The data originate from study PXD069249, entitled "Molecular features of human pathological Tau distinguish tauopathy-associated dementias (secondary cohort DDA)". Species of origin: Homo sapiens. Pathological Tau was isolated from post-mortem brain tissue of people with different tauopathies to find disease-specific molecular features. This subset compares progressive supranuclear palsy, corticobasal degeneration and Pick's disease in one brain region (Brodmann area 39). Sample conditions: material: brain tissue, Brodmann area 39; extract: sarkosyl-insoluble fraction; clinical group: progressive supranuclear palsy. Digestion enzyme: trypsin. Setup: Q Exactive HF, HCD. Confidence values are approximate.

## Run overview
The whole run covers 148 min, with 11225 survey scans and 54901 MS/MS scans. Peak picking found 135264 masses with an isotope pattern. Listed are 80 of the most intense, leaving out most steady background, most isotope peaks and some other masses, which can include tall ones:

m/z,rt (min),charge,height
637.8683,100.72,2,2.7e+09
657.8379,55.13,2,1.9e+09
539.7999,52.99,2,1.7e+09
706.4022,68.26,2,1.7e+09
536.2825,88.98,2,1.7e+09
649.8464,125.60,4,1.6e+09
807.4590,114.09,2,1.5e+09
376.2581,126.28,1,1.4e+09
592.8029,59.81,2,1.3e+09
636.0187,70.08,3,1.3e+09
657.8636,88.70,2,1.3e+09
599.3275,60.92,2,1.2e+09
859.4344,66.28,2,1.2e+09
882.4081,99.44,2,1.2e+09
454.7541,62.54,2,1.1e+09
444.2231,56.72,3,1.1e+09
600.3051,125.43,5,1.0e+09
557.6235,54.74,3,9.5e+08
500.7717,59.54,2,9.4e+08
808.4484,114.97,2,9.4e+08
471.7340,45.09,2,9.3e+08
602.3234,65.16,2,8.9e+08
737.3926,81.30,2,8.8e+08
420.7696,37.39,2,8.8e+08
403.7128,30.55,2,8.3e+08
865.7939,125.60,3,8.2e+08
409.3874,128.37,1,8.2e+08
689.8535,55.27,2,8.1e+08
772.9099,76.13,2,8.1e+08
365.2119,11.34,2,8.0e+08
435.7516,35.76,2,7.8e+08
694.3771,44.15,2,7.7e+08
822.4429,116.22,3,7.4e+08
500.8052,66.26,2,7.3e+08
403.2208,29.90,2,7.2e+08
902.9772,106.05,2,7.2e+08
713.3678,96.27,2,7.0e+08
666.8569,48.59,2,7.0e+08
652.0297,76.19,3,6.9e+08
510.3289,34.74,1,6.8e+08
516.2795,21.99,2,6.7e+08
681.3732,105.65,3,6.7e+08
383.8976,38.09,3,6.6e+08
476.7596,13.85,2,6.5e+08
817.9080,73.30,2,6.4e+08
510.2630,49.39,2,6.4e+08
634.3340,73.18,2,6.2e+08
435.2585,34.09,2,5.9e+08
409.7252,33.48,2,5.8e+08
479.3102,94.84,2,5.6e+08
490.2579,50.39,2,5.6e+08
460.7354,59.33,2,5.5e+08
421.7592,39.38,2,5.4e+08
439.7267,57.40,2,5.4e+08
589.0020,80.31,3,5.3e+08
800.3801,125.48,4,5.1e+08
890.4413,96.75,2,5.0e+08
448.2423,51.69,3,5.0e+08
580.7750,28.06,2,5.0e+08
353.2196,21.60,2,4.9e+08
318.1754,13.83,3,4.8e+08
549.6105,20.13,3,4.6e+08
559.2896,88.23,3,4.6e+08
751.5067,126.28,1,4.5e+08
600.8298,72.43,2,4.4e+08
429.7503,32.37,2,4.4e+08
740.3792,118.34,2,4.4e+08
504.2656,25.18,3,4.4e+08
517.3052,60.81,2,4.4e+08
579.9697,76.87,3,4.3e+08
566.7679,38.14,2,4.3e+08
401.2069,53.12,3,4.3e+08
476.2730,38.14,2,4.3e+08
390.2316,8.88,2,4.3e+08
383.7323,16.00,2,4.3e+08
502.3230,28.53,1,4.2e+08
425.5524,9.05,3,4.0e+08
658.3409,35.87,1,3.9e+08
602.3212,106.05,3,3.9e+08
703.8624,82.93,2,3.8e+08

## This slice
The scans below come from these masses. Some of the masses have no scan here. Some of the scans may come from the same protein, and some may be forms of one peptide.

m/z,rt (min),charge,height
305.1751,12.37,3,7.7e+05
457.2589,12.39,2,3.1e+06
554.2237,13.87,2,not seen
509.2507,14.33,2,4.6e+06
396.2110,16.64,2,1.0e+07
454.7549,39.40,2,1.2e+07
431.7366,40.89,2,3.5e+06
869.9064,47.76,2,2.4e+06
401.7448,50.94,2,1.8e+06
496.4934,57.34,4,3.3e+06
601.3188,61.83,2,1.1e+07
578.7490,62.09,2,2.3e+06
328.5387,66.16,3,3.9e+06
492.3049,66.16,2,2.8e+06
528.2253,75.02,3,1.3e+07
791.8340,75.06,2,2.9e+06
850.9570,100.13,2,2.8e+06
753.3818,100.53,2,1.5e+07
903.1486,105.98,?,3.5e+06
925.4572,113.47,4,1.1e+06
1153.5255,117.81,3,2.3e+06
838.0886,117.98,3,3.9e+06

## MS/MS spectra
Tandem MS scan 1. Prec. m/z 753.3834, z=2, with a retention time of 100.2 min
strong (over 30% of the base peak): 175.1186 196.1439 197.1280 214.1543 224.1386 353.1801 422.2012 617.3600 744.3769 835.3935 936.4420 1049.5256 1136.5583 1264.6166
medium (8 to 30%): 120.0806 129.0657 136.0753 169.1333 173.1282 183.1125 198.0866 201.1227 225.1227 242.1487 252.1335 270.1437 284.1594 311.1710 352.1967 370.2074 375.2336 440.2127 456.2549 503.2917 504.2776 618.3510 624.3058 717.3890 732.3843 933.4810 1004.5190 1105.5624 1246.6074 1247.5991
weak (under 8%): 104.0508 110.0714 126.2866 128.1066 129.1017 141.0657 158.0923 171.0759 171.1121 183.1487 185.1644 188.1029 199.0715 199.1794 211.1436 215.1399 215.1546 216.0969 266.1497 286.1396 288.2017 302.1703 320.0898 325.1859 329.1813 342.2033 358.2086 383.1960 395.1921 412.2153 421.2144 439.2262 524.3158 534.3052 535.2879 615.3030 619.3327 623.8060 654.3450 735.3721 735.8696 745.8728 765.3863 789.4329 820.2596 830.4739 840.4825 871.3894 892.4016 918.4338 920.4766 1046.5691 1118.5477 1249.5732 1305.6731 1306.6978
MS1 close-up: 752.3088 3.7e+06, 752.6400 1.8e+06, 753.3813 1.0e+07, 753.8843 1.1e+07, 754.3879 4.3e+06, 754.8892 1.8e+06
Peak assignments: y1-NH3 = 158.0923, y1 = 175.1186, internal QS-CO = 188.1029, internal LT-H2O = 197.1280, internal QS-H2O = 198.0866, a2 = 214.1543, internal LT = 215.1399, internal QS = 216.0969, b2-H2O = 224.1386, b2-NH3 = 225.1227, b2 = 242.1487, internal SLT-H2O = 284.1594, y2 = 288.2017, internal SLT = 302.1703, internal LQS-H2O = 311.1710, internal TCD = 320.0898, internal LQS = 329.1813, b3-H2O = 352.1967, b3-NH3 = 353.1801, y3-NH3 = 358.2086, b3 = 370.2074, y3 = 375.2336, b4-H2O = 439.2262, b4-NH3 = 440.2127, y4 = 504.2776, y5 = 617.3600, y11-H2O++ = 623.8060, y11-H2O++ iso1 = 624.3058, b6-NH3 = 654.3450, y6 = 732.3843, prec-H2O++ = 744.3769, y7 = 835.3935, b8-H2O = 871.3894, y8-H2O = 918.4338, y8 = 936.4420, y9 = 1049.5256, y10-H2O = 1118.5477, y10 = 1136.5583, y11-H2O = 1246.6074, y11-NH3 = 1247.5991, y11 = 1264.6166
Proposed peptides:
  QLQSLTCDLESLR - 0.99
Further peaks fit a co-eluting peptide: VTSLTACLVDQSLR [z=2] - b2 = 201.1227, y4 = 503.2917, y6 = 717.3890, y7 = 830.4739, y8 = 933.4810, y9 = 1004.5190, y10 = 1105.5624, y12 = 1305.6731

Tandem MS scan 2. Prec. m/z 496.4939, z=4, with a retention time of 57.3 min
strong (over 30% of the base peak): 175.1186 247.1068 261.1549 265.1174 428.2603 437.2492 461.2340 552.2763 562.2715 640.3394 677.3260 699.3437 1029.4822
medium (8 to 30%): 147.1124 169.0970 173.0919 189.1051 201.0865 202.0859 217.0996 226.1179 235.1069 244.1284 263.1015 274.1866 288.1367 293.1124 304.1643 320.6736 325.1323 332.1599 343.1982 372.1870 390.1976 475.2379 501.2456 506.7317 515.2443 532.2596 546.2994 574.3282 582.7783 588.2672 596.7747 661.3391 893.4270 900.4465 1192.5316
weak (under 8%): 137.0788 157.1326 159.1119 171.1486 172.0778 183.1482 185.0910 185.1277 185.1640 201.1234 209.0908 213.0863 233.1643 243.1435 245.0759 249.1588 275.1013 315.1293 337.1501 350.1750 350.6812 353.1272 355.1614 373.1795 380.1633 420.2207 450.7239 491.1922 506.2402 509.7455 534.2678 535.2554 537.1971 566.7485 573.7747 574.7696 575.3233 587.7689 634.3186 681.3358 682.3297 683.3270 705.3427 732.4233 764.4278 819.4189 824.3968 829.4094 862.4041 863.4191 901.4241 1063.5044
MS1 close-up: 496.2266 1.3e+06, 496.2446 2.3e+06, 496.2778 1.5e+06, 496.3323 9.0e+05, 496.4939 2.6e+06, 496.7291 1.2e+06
Peak assignments: y1 = 147.1124, y2-H2O = 243.1435, y2-NH3 = 244.1284, y2 = 261.1549, internal CIA = 288.1367, internal AEN = 315.1293, b3 = 343.1982, b6++ = 350.6812, y3-H2O = 372.1870, internal YIC = 380.1633, y3 = 390.1976, b8++ = 450.7239, y4 = 461.2340, b9-H2O++ = 506.2402, b9-NH3++ = 506.7317, b9++ = 515.2443, b10-H2O++ = 587.7689, b10-NH3++ = 588.2672, b10++ = 596.7747, y6 = 677.3260, b6-NH3 = 683.3270, b7 = 829.4094, b8 = 900.4465, b9 = 1029.4822
Proposed peptides:
  KVDKNDEAEYICIAENK with an M+1 precursor - 0.99

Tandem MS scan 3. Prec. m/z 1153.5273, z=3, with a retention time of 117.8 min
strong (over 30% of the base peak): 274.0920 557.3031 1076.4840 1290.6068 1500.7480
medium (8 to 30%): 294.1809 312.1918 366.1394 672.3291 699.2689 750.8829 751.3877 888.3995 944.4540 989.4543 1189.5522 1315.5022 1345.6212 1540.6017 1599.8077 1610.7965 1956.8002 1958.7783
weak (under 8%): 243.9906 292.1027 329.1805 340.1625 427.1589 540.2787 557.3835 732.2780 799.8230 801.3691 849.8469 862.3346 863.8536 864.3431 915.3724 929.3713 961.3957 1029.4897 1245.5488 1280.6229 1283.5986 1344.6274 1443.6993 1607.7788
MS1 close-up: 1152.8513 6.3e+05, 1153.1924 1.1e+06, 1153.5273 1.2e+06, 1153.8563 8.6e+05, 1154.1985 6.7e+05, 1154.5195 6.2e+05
Peak assignments: internal PIT-H2O = 294.1809, internal PIT = 312.1918, y3-NH3 = 329.1805, internal PNQ = 340.1625, y5-NH3 = 540.2787, y5 = 557.3031, y6 = 672.3291, b14-NH3++ = 699.2689, y14++ = 750.8829, y14++ iso1 = 751.3877, y7 = 801.3691, y8 = 888.3995, y9 = 989.4543, y10 = 1076.4840, y11 = 1189.5522, y12 = 1290.6068, y14 = 1500.7480, y15 = 1599.8077
Proposed peptides:
  KFCAGGSYVGEDCPQWMVPITISTSEDPNQAK - 0.90

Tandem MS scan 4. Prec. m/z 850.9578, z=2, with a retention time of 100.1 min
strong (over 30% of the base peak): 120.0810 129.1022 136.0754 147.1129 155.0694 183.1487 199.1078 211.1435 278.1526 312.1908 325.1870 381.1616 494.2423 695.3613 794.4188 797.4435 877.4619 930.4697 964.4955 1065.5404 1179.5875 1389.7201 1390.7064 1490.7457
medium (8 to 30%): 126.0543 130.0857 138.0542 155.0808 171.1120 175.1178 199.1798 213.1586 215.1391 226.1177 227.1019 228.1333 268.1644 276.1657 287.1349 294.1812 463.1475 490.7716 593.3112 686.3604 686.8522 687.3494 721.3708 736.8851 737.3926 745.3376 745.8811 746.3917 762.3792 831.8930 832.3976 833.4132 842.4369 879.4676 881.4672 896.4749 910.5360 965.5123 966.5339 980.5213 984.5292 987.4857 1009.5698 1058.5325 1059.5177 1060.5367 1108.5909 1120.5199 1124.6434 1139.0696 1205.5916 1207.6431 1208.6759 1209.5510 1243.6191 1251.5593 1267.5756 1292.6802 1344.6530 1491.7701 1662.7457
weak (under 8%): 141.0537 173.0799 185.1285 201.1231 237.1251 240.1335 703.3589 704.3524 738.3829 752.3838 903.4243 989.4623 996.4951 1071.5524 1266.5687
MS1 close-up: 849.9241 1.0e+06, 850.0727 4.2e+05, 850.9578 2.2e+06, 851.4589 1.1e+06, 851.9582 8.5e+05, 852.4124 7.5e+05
Peak assignments: y1-H2O = 129.1022, y1-NH3 = 130.0857, y1 = 147.1129, internal PT-CO = 171.1120, a2 = 183.1487, internal PT = 199.1078, b2 = 211.1435, internal VI = 213.1586, internal LN = 228.1333, y2 = 278.1526, b3-H2O = 294.1812, b3 = 312.1908, internal PLN = 325.1870, y3 = 381.1616, y4 = 494.2423, y5 = 593.3112, y13-H2O++ = 686.3604, y13-NH3++ = 686.8522, y13-NH3++ iso1 = 687.3494, y13++ = 695.3613, y6-NH3 = 704.3524, y6 = 721.3708, y14-H2O++ = 736.8851, y14-H2O++ iso1 = 737.3926, y14++ = 745.8811, y15++ = 794.4188, prec-NH3++ = 842.4369, y8 = 877.4619, b9 = 881.4672, y9 = 964.4955, y10 = 1065.5404, b11 = 1108.5909, y11 = 1179.5875, y12 = 1292.6802, y13 = 1389.7201, y14 = 1490.7457
Proposed peptides:
  IPTPLNTSGVQVICMK - 0.99

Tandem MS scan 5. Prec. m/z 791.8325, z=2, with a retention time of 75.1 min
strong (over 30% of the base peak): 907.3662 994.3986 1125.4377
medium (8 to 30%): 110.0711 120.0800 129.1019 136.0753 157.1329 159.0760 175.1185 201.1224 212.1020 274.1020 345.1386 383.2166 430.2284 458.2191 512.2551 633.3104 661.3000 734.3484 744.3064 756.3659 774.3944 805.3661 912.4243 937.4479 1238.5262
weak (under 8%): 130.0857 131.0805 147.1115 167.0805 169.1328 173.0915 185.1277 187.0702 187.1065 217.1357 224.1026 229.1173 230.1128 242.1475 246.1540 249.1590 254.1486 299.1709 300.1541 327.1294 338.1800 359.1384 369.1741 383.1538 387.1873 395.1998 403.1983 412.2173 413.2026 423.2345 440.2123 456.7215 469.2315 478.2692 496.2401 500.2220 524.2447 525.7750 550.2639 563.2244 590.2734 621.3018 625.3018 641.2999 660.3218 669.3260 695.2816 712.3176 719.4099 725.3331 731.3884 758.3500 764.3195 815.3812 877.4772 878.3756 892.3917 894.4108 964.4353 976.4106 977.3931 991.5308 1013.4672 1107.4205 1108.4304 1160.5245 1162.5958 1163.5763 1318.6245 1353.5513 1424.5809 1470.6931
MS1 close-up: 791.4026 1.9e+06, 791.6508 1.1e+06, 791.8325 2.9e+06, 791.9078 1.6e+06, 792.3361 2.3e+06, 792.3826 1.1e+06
Peak assignments: imm H = 110.0711, a2 = 131.0805, imm Y = 136.0753, b2 = 159.0760, y1 = 175.1185, internal AD = 187.0702, internal DL-CO = 201.1224, b3-H2O = 212.1020, internal DL = 229.1173, b3 = 230.1128, y2 = 246.1540, internal SAD = 274.1020, internal ADL = 300.1541, b4-H2O = 327.1294, b4 = 345.1386, y3 = 383.2166, internal SADL = 387.1873, a5 = 430.2284, b5-H2O = 440.2123, b5 = 458.2191, y4 = 512.2551, y9++ = 563.2244, y5 = 641.2999, y6 = 744.3064, y7 = 907.3662, y8 = 994.3986, y9-H2O = 1107.4205, y9 = 1125.4377, y10 = 1238.5262, y11 = 1353.5513, y12 = 1424.5809
Proposed peptides:
  ASADLMSYCEEHAR - 0.99

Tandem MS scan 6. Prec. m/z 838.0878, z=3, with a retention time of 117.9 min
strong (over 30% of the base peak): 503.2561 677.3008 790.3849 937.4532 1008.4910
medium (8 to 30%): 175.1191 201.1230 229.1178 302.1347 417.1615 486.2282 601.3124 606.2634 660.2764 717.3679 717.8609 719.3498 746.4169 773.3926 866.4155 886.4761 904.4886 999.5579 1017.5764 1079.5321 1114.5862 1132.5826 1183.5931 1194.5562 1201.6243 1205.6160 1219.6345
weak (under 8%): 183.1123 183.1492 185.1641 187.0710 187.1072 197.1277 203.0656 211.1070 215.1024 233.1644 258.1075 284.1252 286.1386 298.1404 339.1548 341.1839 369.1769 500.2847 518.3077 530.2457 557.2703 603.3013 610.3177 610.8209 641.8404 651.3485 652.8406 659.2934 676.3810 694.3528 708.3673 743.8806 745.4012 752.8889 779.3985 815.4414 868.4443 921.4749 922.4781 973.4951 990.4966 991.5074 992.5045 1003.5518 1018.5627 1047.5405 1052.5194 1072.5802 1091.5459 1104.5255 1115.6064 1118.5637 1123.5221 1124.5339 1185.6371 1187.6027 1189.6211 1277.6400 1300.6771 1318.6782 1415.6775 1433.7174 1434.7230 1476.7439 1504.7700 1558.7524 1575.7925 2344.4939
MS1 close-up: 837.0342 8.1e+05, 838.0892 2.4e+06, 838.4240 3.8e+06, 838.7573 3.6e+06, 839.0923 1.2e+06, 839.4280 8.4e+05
Peak assignments: y1 = 175.1191, internal DA = 187.0710, internal SV = 187.1072, a2 = 201.1230, internal DS = 203.0656, b2-H2O = 211.1070, internal VD = 215.1024, b2 = 229.1178, internal DAA = 258.1075, internal DSV-H2O = 284.1252, b3 = 286.1386, internal DSV = 302.1347, y6++ = 339.1548, b4-H2O = 369.1769, internal DSVD = 417.1615, y5-NH3 = 486.2282, b10-H2O++ = 500.2847, y5 = 503.2561, internal PHGII = 518.3077, b12-H2O++ = 601.3124, b12++ = 610.3177, b12++ iso1 = 610.8209, y6-H2O = 659.2934, y6-NH3 = 660.2764, y6 = 677.3008, b14-H2O++ = 708.3673, b14++ = 717.3679, b15-H2O++ = 743.8806, b15++ = 752.8889, b8-H2O = 773.3926, b16-H2O++ = 779.3985, y7 = 790.3849, b9-H2O = 886.4761, b9 = 904.4886, y8 = 937.4532, y9-H2O = 990.4966, b10-H2O = 999.5579, y9 = 1008.4910, b10 = 1017.5764, y10 = 1079.5321, b11-H2O = 1114.5862, b11 = 1132.5826, y23-NH3++ = 1183.5931, y11 = 1194.5562, b12-H2O = 1201.6243, b12 = 1219.6345, b13-H2O = 1300.6771, b13 = 1318.6782, b14 = 1433.7174, b14 iso1 = 1434.7230, b15 = 1504.7700, b16 = 1575.7925
Proposed peptides:
  EVGTPHGIILDSVDAAFIC(pam)PGSSR - 0.90

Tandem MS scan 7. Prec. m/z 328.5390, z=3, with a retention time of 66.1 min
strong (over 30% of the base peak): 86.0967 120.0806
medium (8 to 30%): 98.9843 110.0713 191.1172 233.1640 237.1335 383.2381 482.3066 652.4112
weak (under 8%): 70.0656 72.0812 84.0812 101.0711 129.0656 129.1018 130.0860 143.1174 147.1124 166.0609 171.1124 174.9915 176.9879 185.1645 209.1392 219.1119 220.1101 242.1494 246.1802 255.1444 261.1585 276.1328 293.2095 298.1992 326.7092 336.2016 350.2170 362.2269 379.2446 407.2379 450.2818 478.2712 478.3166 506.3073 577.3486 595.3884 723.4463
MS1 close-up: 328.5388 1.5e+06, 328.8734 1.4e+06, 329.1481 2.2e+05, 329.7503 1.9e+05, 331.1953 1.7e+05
Peak assignments: imm V = 72.0812, imm K-NH3 = 84.0812, imm L/I = 86.0967, internal AG-CO = 101.0711, imm H = 110.0713, imm F = 120.0806, internal AG = 129.0656, y1-H2O = 129.1018, y1-NH3 = 130.0860, internal GL-CO = 143.1174, y1 = 147.1124, internal GL = 171.1124, internal FA-CO = 191.1172, internal VH-CO = 209.1392, internal FA = 219.1119, a2 = 233.1640, internal VH = 237.1335, internal AGL = 242.1494, y2 = 246.1802, b2 = 261.1585, internal FAG = 276.1328, y5++ = 298.1992, y6++ = 326.7092, internal VHV = 336.2016, internal LVH = 350.2170, y7++ = 362.2269, y3 = 383.2381, internal GLVH = 407.2379, y4 = 482.3066, y5 = 595.3884, y6 = 652.4112, y7 = 723.4463
Proposed peptides:
  LFAGLVHVK - 0.99

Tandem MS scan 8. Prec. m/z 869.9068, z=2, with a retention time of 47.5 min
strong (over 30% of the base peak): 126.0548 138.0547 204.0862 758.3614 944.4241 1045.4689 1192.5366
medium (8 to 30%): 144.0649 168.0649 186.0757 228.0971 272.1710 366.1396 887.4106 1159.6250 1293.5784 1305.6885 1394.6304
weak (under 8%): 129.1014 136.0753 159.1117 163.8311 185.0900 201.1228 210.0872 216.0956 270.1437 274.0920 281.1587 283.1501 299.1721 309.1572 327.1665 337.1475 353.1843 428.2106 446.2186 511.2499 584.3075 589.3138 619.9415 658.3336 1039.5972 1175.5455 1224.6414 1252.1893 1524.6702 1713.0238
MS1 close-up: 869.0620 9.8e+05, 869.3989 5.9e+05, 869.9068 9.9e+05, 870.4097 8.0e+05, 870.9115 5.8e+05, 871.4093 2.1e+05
Peak assignments: internal VT = 201.1228, internal NT = 216.0956, b3-H2O = 228.0971, y2 = 272.1710, b4-H2O = 327.1665, b5-H2O = 428.2106, b5 = 446.2186, y6 = 758.3614, y7 = 887.4106, y8 = 944.4241, y9 = 1045.4689, b12 = 1192.5366, b13 = 1293.5784, y12 = 1394.6304
Proposed peptides:
  ASSVTTFTGEPNTC(pam)PR - 0.55

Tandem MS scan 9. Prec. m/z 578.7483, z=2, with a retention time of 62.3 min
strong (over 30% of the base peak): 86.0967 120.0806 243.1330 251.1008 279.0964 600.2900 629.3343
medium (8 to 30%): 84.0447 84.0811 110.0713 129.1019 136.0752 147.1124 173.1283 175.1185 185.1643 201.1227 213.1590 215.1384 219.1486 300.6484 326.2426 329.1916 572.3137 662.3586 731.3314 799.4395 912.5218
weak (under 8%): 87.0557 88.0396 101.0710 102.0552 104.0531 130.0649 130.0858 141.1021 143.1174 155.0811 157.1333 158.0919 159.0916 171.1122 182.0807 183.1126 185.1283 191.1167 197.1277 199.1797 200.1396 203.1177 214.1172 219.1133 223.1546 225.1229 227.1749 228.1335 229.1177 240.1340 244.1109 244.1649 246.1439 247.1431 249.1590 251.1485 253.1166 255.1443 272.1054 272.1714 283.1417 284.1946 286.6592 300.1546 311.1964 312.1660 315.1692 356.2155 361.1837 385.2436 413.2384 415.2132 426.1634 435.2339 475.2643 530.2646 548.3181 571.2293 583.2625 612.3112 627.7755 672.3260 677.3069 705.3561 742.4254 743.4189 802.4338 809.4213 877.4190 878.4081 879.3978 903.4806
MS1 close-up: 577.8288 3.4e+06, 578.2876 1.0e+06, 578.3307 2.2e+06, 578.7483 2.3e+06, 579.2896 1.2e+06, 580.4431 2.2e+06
Peak assignments: a1 = 88.0396, imm M = 104.0531, imm F = 120.0806, imm Y = 136.0752, y1-NH3 = 158.0919, y1 = 175.1185, a2 = 251.1008, b2 = 279.0964, y5++ = 300.6484, y3-NH3 = 312.1660, y3 = 329.1916, b3 = 426.1634, y5-NH3 = 583.2625, y5 = 600.2900, y6 = 731.3314
Proposed peptides:
  DYFMPC(pam)PGR - 0.60

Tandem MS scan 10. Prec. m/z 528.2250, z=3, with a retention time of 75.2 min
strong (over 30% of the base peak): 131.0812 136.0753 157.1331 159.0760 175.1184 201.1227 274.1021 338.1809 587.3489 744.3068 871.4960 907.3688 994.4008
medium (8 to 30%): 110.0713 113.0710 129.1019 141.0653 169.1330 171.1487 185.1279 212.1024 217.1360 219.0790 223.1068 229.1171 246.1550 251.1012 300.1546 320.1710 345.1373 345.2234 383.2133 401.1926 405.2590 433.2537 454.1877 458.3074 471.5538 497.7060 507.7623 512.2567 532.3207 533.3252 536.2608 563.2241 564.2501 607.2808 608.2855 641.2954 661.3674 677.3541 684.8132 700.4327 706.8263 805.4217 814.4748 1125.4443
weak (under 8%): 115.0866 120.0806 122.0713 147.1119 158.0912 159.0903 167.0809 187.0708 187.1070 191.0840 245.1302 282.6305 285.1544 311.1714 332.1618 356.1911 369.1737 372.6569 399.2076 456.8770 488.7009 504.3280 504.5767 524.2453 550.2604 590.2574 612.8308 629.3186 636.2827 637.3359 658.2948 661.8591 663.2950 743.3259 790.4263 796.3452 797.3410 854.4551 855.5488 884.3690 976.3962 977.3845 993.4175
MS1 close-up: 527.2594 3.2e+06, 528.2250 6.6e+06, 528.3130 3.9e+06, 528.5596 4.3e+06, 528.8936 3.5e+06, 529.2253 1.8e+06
Same neutral mass as scan 5, at another charge and at about the same time. Shared peaks include that scan's y3, y4, y5, y6, y7, y8, y9 and y9++.
Peak assignments: imm H = 110.0713, a2 = 131.0812, imm Y = 136.0753, b2-H2O = 141.0653, y1-NH3 = 158.0912, b2 = 159.0760, y1 = 175.1184, internal AD = 187.0708, internal MS-CO = 191.0840, internal DL-CO = 201.1227, b3-H2O = 212.1024, internal LM-CO = 217.1360, internal MS = 219.0790, internal SY-CO = 223.1068, internal DL = 229.1171, internal LM = 245.1302, y2 = 246.1550, internal SY = 251.1012, internal SAD = 274.1021, internal ADL = 300.1546, internal LMS = 332.1618, b4 = 345.1373, y6++ = 372.6569, y3 = 383.2133, y7++ = 454.1877, y8-H2O++ = 488.7009, y8++ = 497.7060, y4 = 512.2567, y9++ = 563.2241, y5 = 641.2954, y6 = 744.3068, y7 = 907.3688, y8-H2O = 976.3962, y8 = 994.4008, y9 = 1125.4443
Proposed peptides:
  ASADLMSYCEEHAR - 0.99
Further peaks fit a co-eluting peptide: AIGNIELGIR [z=2] - b2 = 185.1279, y3 = 345.2234, b4 = 356.1911, y4 = 458.3074, y5 = 587.3489, y6 = 700.4327, y7 = 814.4748, y8 = 871.4960

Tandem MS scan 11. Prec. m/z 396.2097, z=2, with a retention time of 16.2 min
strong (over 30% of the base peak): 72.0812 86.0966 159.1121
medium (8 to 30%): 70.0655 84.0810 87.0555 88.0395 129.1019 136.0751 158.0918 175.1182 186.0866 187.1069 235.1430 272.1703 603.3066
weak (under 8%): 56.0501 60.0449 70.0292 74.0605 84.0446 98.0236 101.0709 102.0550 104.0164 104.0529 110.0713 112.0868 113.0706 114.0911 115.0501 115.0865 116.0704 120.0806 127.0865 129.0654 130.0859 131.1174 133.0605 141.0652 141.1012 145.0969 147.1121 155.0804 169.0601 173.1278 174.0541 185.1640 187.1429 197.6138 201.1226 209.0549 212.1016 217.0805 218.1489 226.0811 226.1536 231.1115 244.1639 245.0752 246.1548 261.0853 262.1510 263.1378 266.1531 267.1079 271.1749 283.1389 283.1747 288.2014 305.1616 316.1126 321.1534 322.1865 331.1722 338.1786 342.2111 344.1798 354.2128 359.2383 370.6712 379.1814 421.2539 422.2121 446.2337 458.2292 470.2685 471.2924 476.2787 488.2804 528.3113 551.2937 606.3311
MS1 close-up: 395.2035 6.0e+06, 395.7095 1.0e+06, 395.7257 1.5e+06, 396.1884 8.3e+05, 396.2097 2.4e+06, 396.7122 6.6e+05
Peak assignments: imm V = 72.0812, imm Q-NH3 = 84.0446, a1 = 87.0555, imm Q = 101.0709, imm R-NH3 = 112.0868, imm F = 120.0806, a2 = 158.0918, b2-NH3 = 169.0601, y1 = 175.1182, b2 = 186.0866, b3-NH3 = 226.0811, y2-NH3 = 305.1616, y2 = 322.1865, y3 = 421.2539, y5 = 606.3311
Proposed peptides:
  NAGQVFR - 0.95

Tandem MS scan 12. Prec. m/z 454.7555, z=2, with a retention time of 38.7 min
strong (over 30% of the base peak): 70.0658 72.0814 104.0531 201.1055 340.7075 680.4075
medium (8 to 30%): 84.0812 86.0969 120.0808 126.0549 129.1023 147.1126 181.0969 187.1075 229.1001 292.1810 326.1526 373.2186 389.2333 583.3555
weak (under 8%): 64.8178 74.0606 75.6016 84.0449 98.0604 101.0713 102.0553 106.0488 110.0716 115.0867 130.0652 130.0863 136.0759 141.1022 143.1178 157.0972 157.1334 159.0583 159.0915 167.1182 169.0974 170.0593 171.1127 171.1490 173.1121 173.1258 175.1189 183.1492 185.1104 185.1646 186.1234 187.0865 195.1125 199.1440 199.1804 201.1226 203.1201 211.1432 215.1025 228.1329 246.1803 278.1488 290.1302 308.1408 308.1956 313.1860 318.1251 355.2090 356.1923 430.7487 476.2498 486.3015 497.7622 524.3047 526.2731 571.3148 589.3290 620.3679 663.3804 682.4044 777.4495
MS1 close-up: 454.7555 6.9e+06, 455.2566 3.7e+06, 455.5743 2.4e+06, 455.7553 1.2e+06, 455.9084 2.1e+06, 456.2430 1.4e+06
Peak assignments: imm P = 70.0658, imm T = 74.0606, imm L/I = 86.0969, imm M = 104.0531, internal PP-CO = 167.1182, y1 = 175.1189, internal PL-CO = 183.1492, internal PP = 195.1125, a2 = 201.1055, internal PL = 211.1432, b2 = 229.1001, y5++ = 292.1810, b3-H2O = 308.1408, internal PPL = 308.1956, b3 = 326.1526, y6++ = 340.7075, y3-H2O = 355.2090, y3-NH3 = 356.1923, y3 = 373.2186, y7++ = 389.2333, y4 = 486.3015, y5 = 583.3555, y6-NH3 = 663.3804, y6 = 680.4075
Proposed peptides:
  MPPPLPTR - 0.99

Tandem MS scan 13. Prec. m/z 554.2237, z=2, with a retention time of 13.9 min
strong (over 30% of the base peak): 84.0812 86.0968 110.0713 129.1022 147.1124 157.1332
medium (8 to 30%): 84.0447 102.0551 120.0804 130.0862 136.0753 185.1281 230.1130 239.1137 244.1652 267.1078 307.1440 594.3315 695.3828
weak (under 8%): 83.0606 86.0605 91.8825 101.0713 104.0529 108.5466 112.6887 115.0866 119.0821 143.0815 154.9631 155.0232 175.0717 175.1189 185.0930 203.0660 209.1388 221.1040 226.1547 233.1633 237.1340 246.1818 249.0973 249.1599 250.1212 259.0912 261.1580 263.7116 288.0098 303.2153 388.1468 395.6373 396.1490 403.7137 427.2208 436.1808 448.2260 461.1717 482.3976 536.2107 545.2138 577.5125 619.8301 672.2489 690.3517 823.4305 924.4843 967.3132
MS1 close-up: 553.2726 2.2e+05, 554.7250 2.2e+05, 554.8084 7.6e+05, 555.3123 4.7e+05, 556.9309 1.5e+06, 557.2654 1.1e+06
Peak assignments: imm E-H2O = 84.0447, imm K-NH3 = 84.0812, imm E = 102.0551, imm H = 110.0713, imm F = 120.0804, y1-H2O = 129.1022, y1-NH3 = 130.0862, y1 = 147.1124, a2 = 239.1137, b2-H2O = 249.0973, y2 = 250.1212, b2 = 267.1078, y3 = 307.1440, b3 = 396.1490, y4 = 436.1808, prec-H2O++ = 545.2138
Proposed peptides:
  HEEFEEGCK - 0.99

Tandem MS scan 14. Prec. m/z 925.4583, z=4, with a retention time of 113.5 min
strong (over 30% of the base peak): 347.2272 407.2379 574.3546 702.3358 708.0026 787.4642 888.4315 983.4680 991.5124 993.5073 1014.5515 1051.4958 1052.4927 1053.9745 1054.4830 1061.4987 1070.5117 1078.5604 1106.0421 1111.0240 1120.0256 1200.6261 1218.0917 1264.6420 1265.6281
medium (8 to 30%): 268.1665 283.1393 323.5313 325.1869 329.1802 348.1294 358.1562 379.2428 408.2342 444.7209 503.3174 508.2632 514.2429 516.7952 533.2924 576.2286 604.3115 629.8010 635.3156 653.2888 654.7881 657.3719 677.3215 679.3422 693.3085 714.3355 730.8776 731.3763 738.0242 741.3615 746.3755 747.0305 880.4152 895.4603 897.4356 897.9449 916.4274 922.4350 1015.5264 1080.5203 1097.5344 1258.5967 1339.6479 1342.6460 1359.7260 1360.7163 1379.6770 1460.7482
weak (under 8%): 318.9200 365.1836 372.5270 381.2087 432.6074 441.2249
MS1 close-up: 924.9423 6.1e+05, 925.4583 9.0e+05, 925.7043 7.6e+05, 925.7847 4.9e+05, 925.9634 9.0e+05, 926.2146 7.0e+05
Peak assignments: y3 = 347.2272, a4 = 379.2428, b4 = 407.2379, y5 = 503.3174, b9++ = 508.2632, y6 = 574.3546, b11++ = 629.8010, b12++ = 679.3422, y14++ = 730.8776, y14++ iso1 = 731.3763, b21+++ = 747.0305, y8 = 787.4642, b16-H2O++ = 888.4315, y26+++ = 895.4603, b16++ = 897.4356, b16++ iso1 = 897.9449, b26+++ = 922.4350, b18++ = 983.4680, y10 = 991.5124, y11-CH4SO = 1014.5515, b9 = 1015.5264, b20-H2O++ = 1061.4987, b20++ = 1070.5117, y11 = 1078.5604, y22-H2O++ = 1106.0421, b21-H2O++ = 1111.0240, b21++ = 1120.0256, y12-CH4SO = 1200.6261, b23++ = 1218.0917, b11 = 1258.5967, y12 = 1264.6420, b12-H2O = 1339.6479, y26++ = 1342.6460, y14 = 1460.7482
Proposed peptides:
  LGVHPLSC(pam)HGWVLGEHGDSSVPVWSGM(ox)NVAGVSLK - 0.35

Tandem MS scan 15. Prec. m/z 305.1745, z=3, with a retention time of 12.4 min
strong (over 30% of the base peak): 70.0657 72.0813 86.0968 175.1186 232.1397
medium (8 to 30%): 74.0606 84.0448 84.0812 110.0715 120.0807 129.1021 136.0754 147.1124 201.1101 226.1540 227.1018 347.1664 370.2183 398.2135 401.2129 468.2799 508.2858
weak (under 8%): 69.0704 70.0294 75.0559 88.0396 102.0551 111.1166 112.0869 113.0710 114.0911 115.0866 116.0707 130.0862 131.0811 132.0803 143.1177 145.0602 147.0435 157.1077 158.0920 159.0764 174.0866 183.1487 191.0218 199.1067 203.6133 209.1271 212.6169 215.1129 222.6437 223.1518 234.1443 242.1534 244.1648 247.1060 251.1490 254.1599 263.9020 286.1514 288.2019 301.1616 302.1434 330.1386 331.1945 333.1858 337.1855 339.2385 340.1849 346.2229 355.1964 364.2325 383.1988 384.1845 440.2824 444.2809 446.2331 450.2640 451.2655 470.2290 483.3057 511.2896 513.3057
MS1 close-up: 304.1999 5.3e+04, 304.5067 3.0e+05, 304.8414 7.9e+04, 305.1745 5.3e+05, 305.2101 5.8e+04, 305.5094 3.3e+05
Peak assignments: imm P = 70.0657, y1++ = 74.0606, imm E-H2O = 84.0448, imm K-NH3 = 84.0812, imm L/I = 86.0968, imm E = 102.0551, imm R-NH3 = 112.0869, y1-H2O = 129.1021, y1-NH3 = 130.0862, y1 = 147.1124, y4++ = 222.6437, y2-H2O = 226.1540, y2 = 244.1648, b2 = 286.1514, y3 = 331.1945, b3 = 383.1988, y4 = 444.2809, b4 = 470.2290, y5-H2O = 513.3057
Proposed peptides:
  REPSLSPK - 0.99

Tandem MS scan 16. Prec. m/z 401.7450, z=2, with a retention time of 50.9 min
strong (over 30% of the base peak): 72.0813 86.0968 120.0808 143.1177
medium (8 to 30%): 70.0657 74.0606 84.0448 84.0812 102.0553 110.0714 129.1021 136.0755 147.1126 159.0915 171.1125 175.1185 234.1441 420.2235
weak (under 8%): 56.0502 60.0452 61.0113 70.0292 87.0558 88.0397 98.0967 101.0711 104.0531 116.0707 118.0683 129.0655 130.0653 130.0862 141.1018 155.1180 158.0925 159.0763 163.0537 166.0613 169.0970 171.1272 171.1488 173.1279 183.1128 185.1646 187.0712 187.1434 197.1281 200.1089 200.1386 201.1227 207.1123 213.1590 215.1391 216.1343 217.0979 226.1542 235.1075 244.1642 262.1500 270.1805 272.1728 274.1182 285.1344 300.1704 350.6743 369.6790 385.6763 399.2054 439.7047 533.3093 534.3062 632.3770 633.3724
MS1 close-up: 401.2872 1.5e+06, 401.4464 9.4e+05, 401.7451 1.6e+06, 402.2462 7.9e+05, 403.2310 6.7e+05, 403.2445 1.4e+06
Peak assignments: imm S = 60.0452, imm V = 72.0813, imm K-NH3 = 84.0812, imm L/I = 86.0968, y1-H2O = 129.1021, y1-NH3 = 130.0862, a2 = 143.1177, y1 = 147.1126, imm W = 159.0915, b2 = 171.1125, internal VL-CO = 185.1646, internal VL = 213.1590, y2-H2O = 216.1343, y2 = 234.1441, b3 = 270.1805, internal LW-CO = 272.1728, internal WS = 274.1182, internal LW = 300.1704, y3 = 420.2235, y4 = 533.3093, y5 = 632.3770
Proposed peptides:
  AVVLWSK - 0.98

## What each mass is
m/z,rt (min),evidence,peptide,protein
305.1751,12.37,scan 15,REPSLSPK,CD55 (or a close relative)
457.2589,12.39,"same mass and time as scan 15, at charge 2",REPSLSPK,CD55 (or a close relative)
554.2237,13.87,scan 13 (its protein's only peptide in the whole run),HEEFEEGCK,GLOD4 (or a close relative) (rests on one peptide)
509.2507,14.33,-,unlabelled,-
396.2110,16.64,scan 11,NAGQVFR,SYNJ1
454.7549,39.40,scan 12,MPPPLPTR,GFAP
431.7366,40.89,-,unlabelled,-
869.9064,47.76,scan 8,ASSVTTFTGEPNTC(pam)PR (uncertain),"CRIP2, if the peptide is right"
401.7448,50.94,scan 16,AVVLWSK,CNTN2
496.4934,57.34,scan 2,KVDKNDEAEYICIAENK with an M+1 precursor,NCAM1
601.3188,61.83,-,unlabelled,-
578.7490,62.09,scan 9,DYFMPC(pam)PGR (uncertain),"HPX, if the peptide is right"
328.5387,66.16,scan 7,LFAGLVHVK,CRYL1
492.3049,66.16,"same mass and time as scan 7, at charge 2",LFAGLVHVK,CRYL1
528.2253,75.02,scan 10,ASADLMSYCEEHAR,GNG12
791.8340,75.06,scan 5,ASADLMSYCEEHAR,GNG12
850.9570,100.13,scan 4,IPTPLNTSGVQVICMK,AP2M1
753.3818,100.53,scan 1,QLQSLTCDLESLR,GFAP
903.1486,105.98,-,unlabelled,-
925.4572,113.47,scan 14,LGVHPLSC(pam)HGWVLGEHGDSSVPVWSGM(ox)NVAGVSLK (only a guess),"LDHA, if the peptide is right"
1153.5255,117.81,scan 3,KFCAGGSYVGEDCPQWMVPITISTSEDPNQAK,NPEPPS
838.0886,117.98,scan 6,EVGTPHGIILDSVDAAFIC(pam)PGSSR,HPX

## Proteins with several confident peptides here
- Scans 1 and 12: 2 peptides of Glial fibrillary acidic protein (GFAP, P14136). These scans cover residues 42-49 and 288-300 of its 432 residues.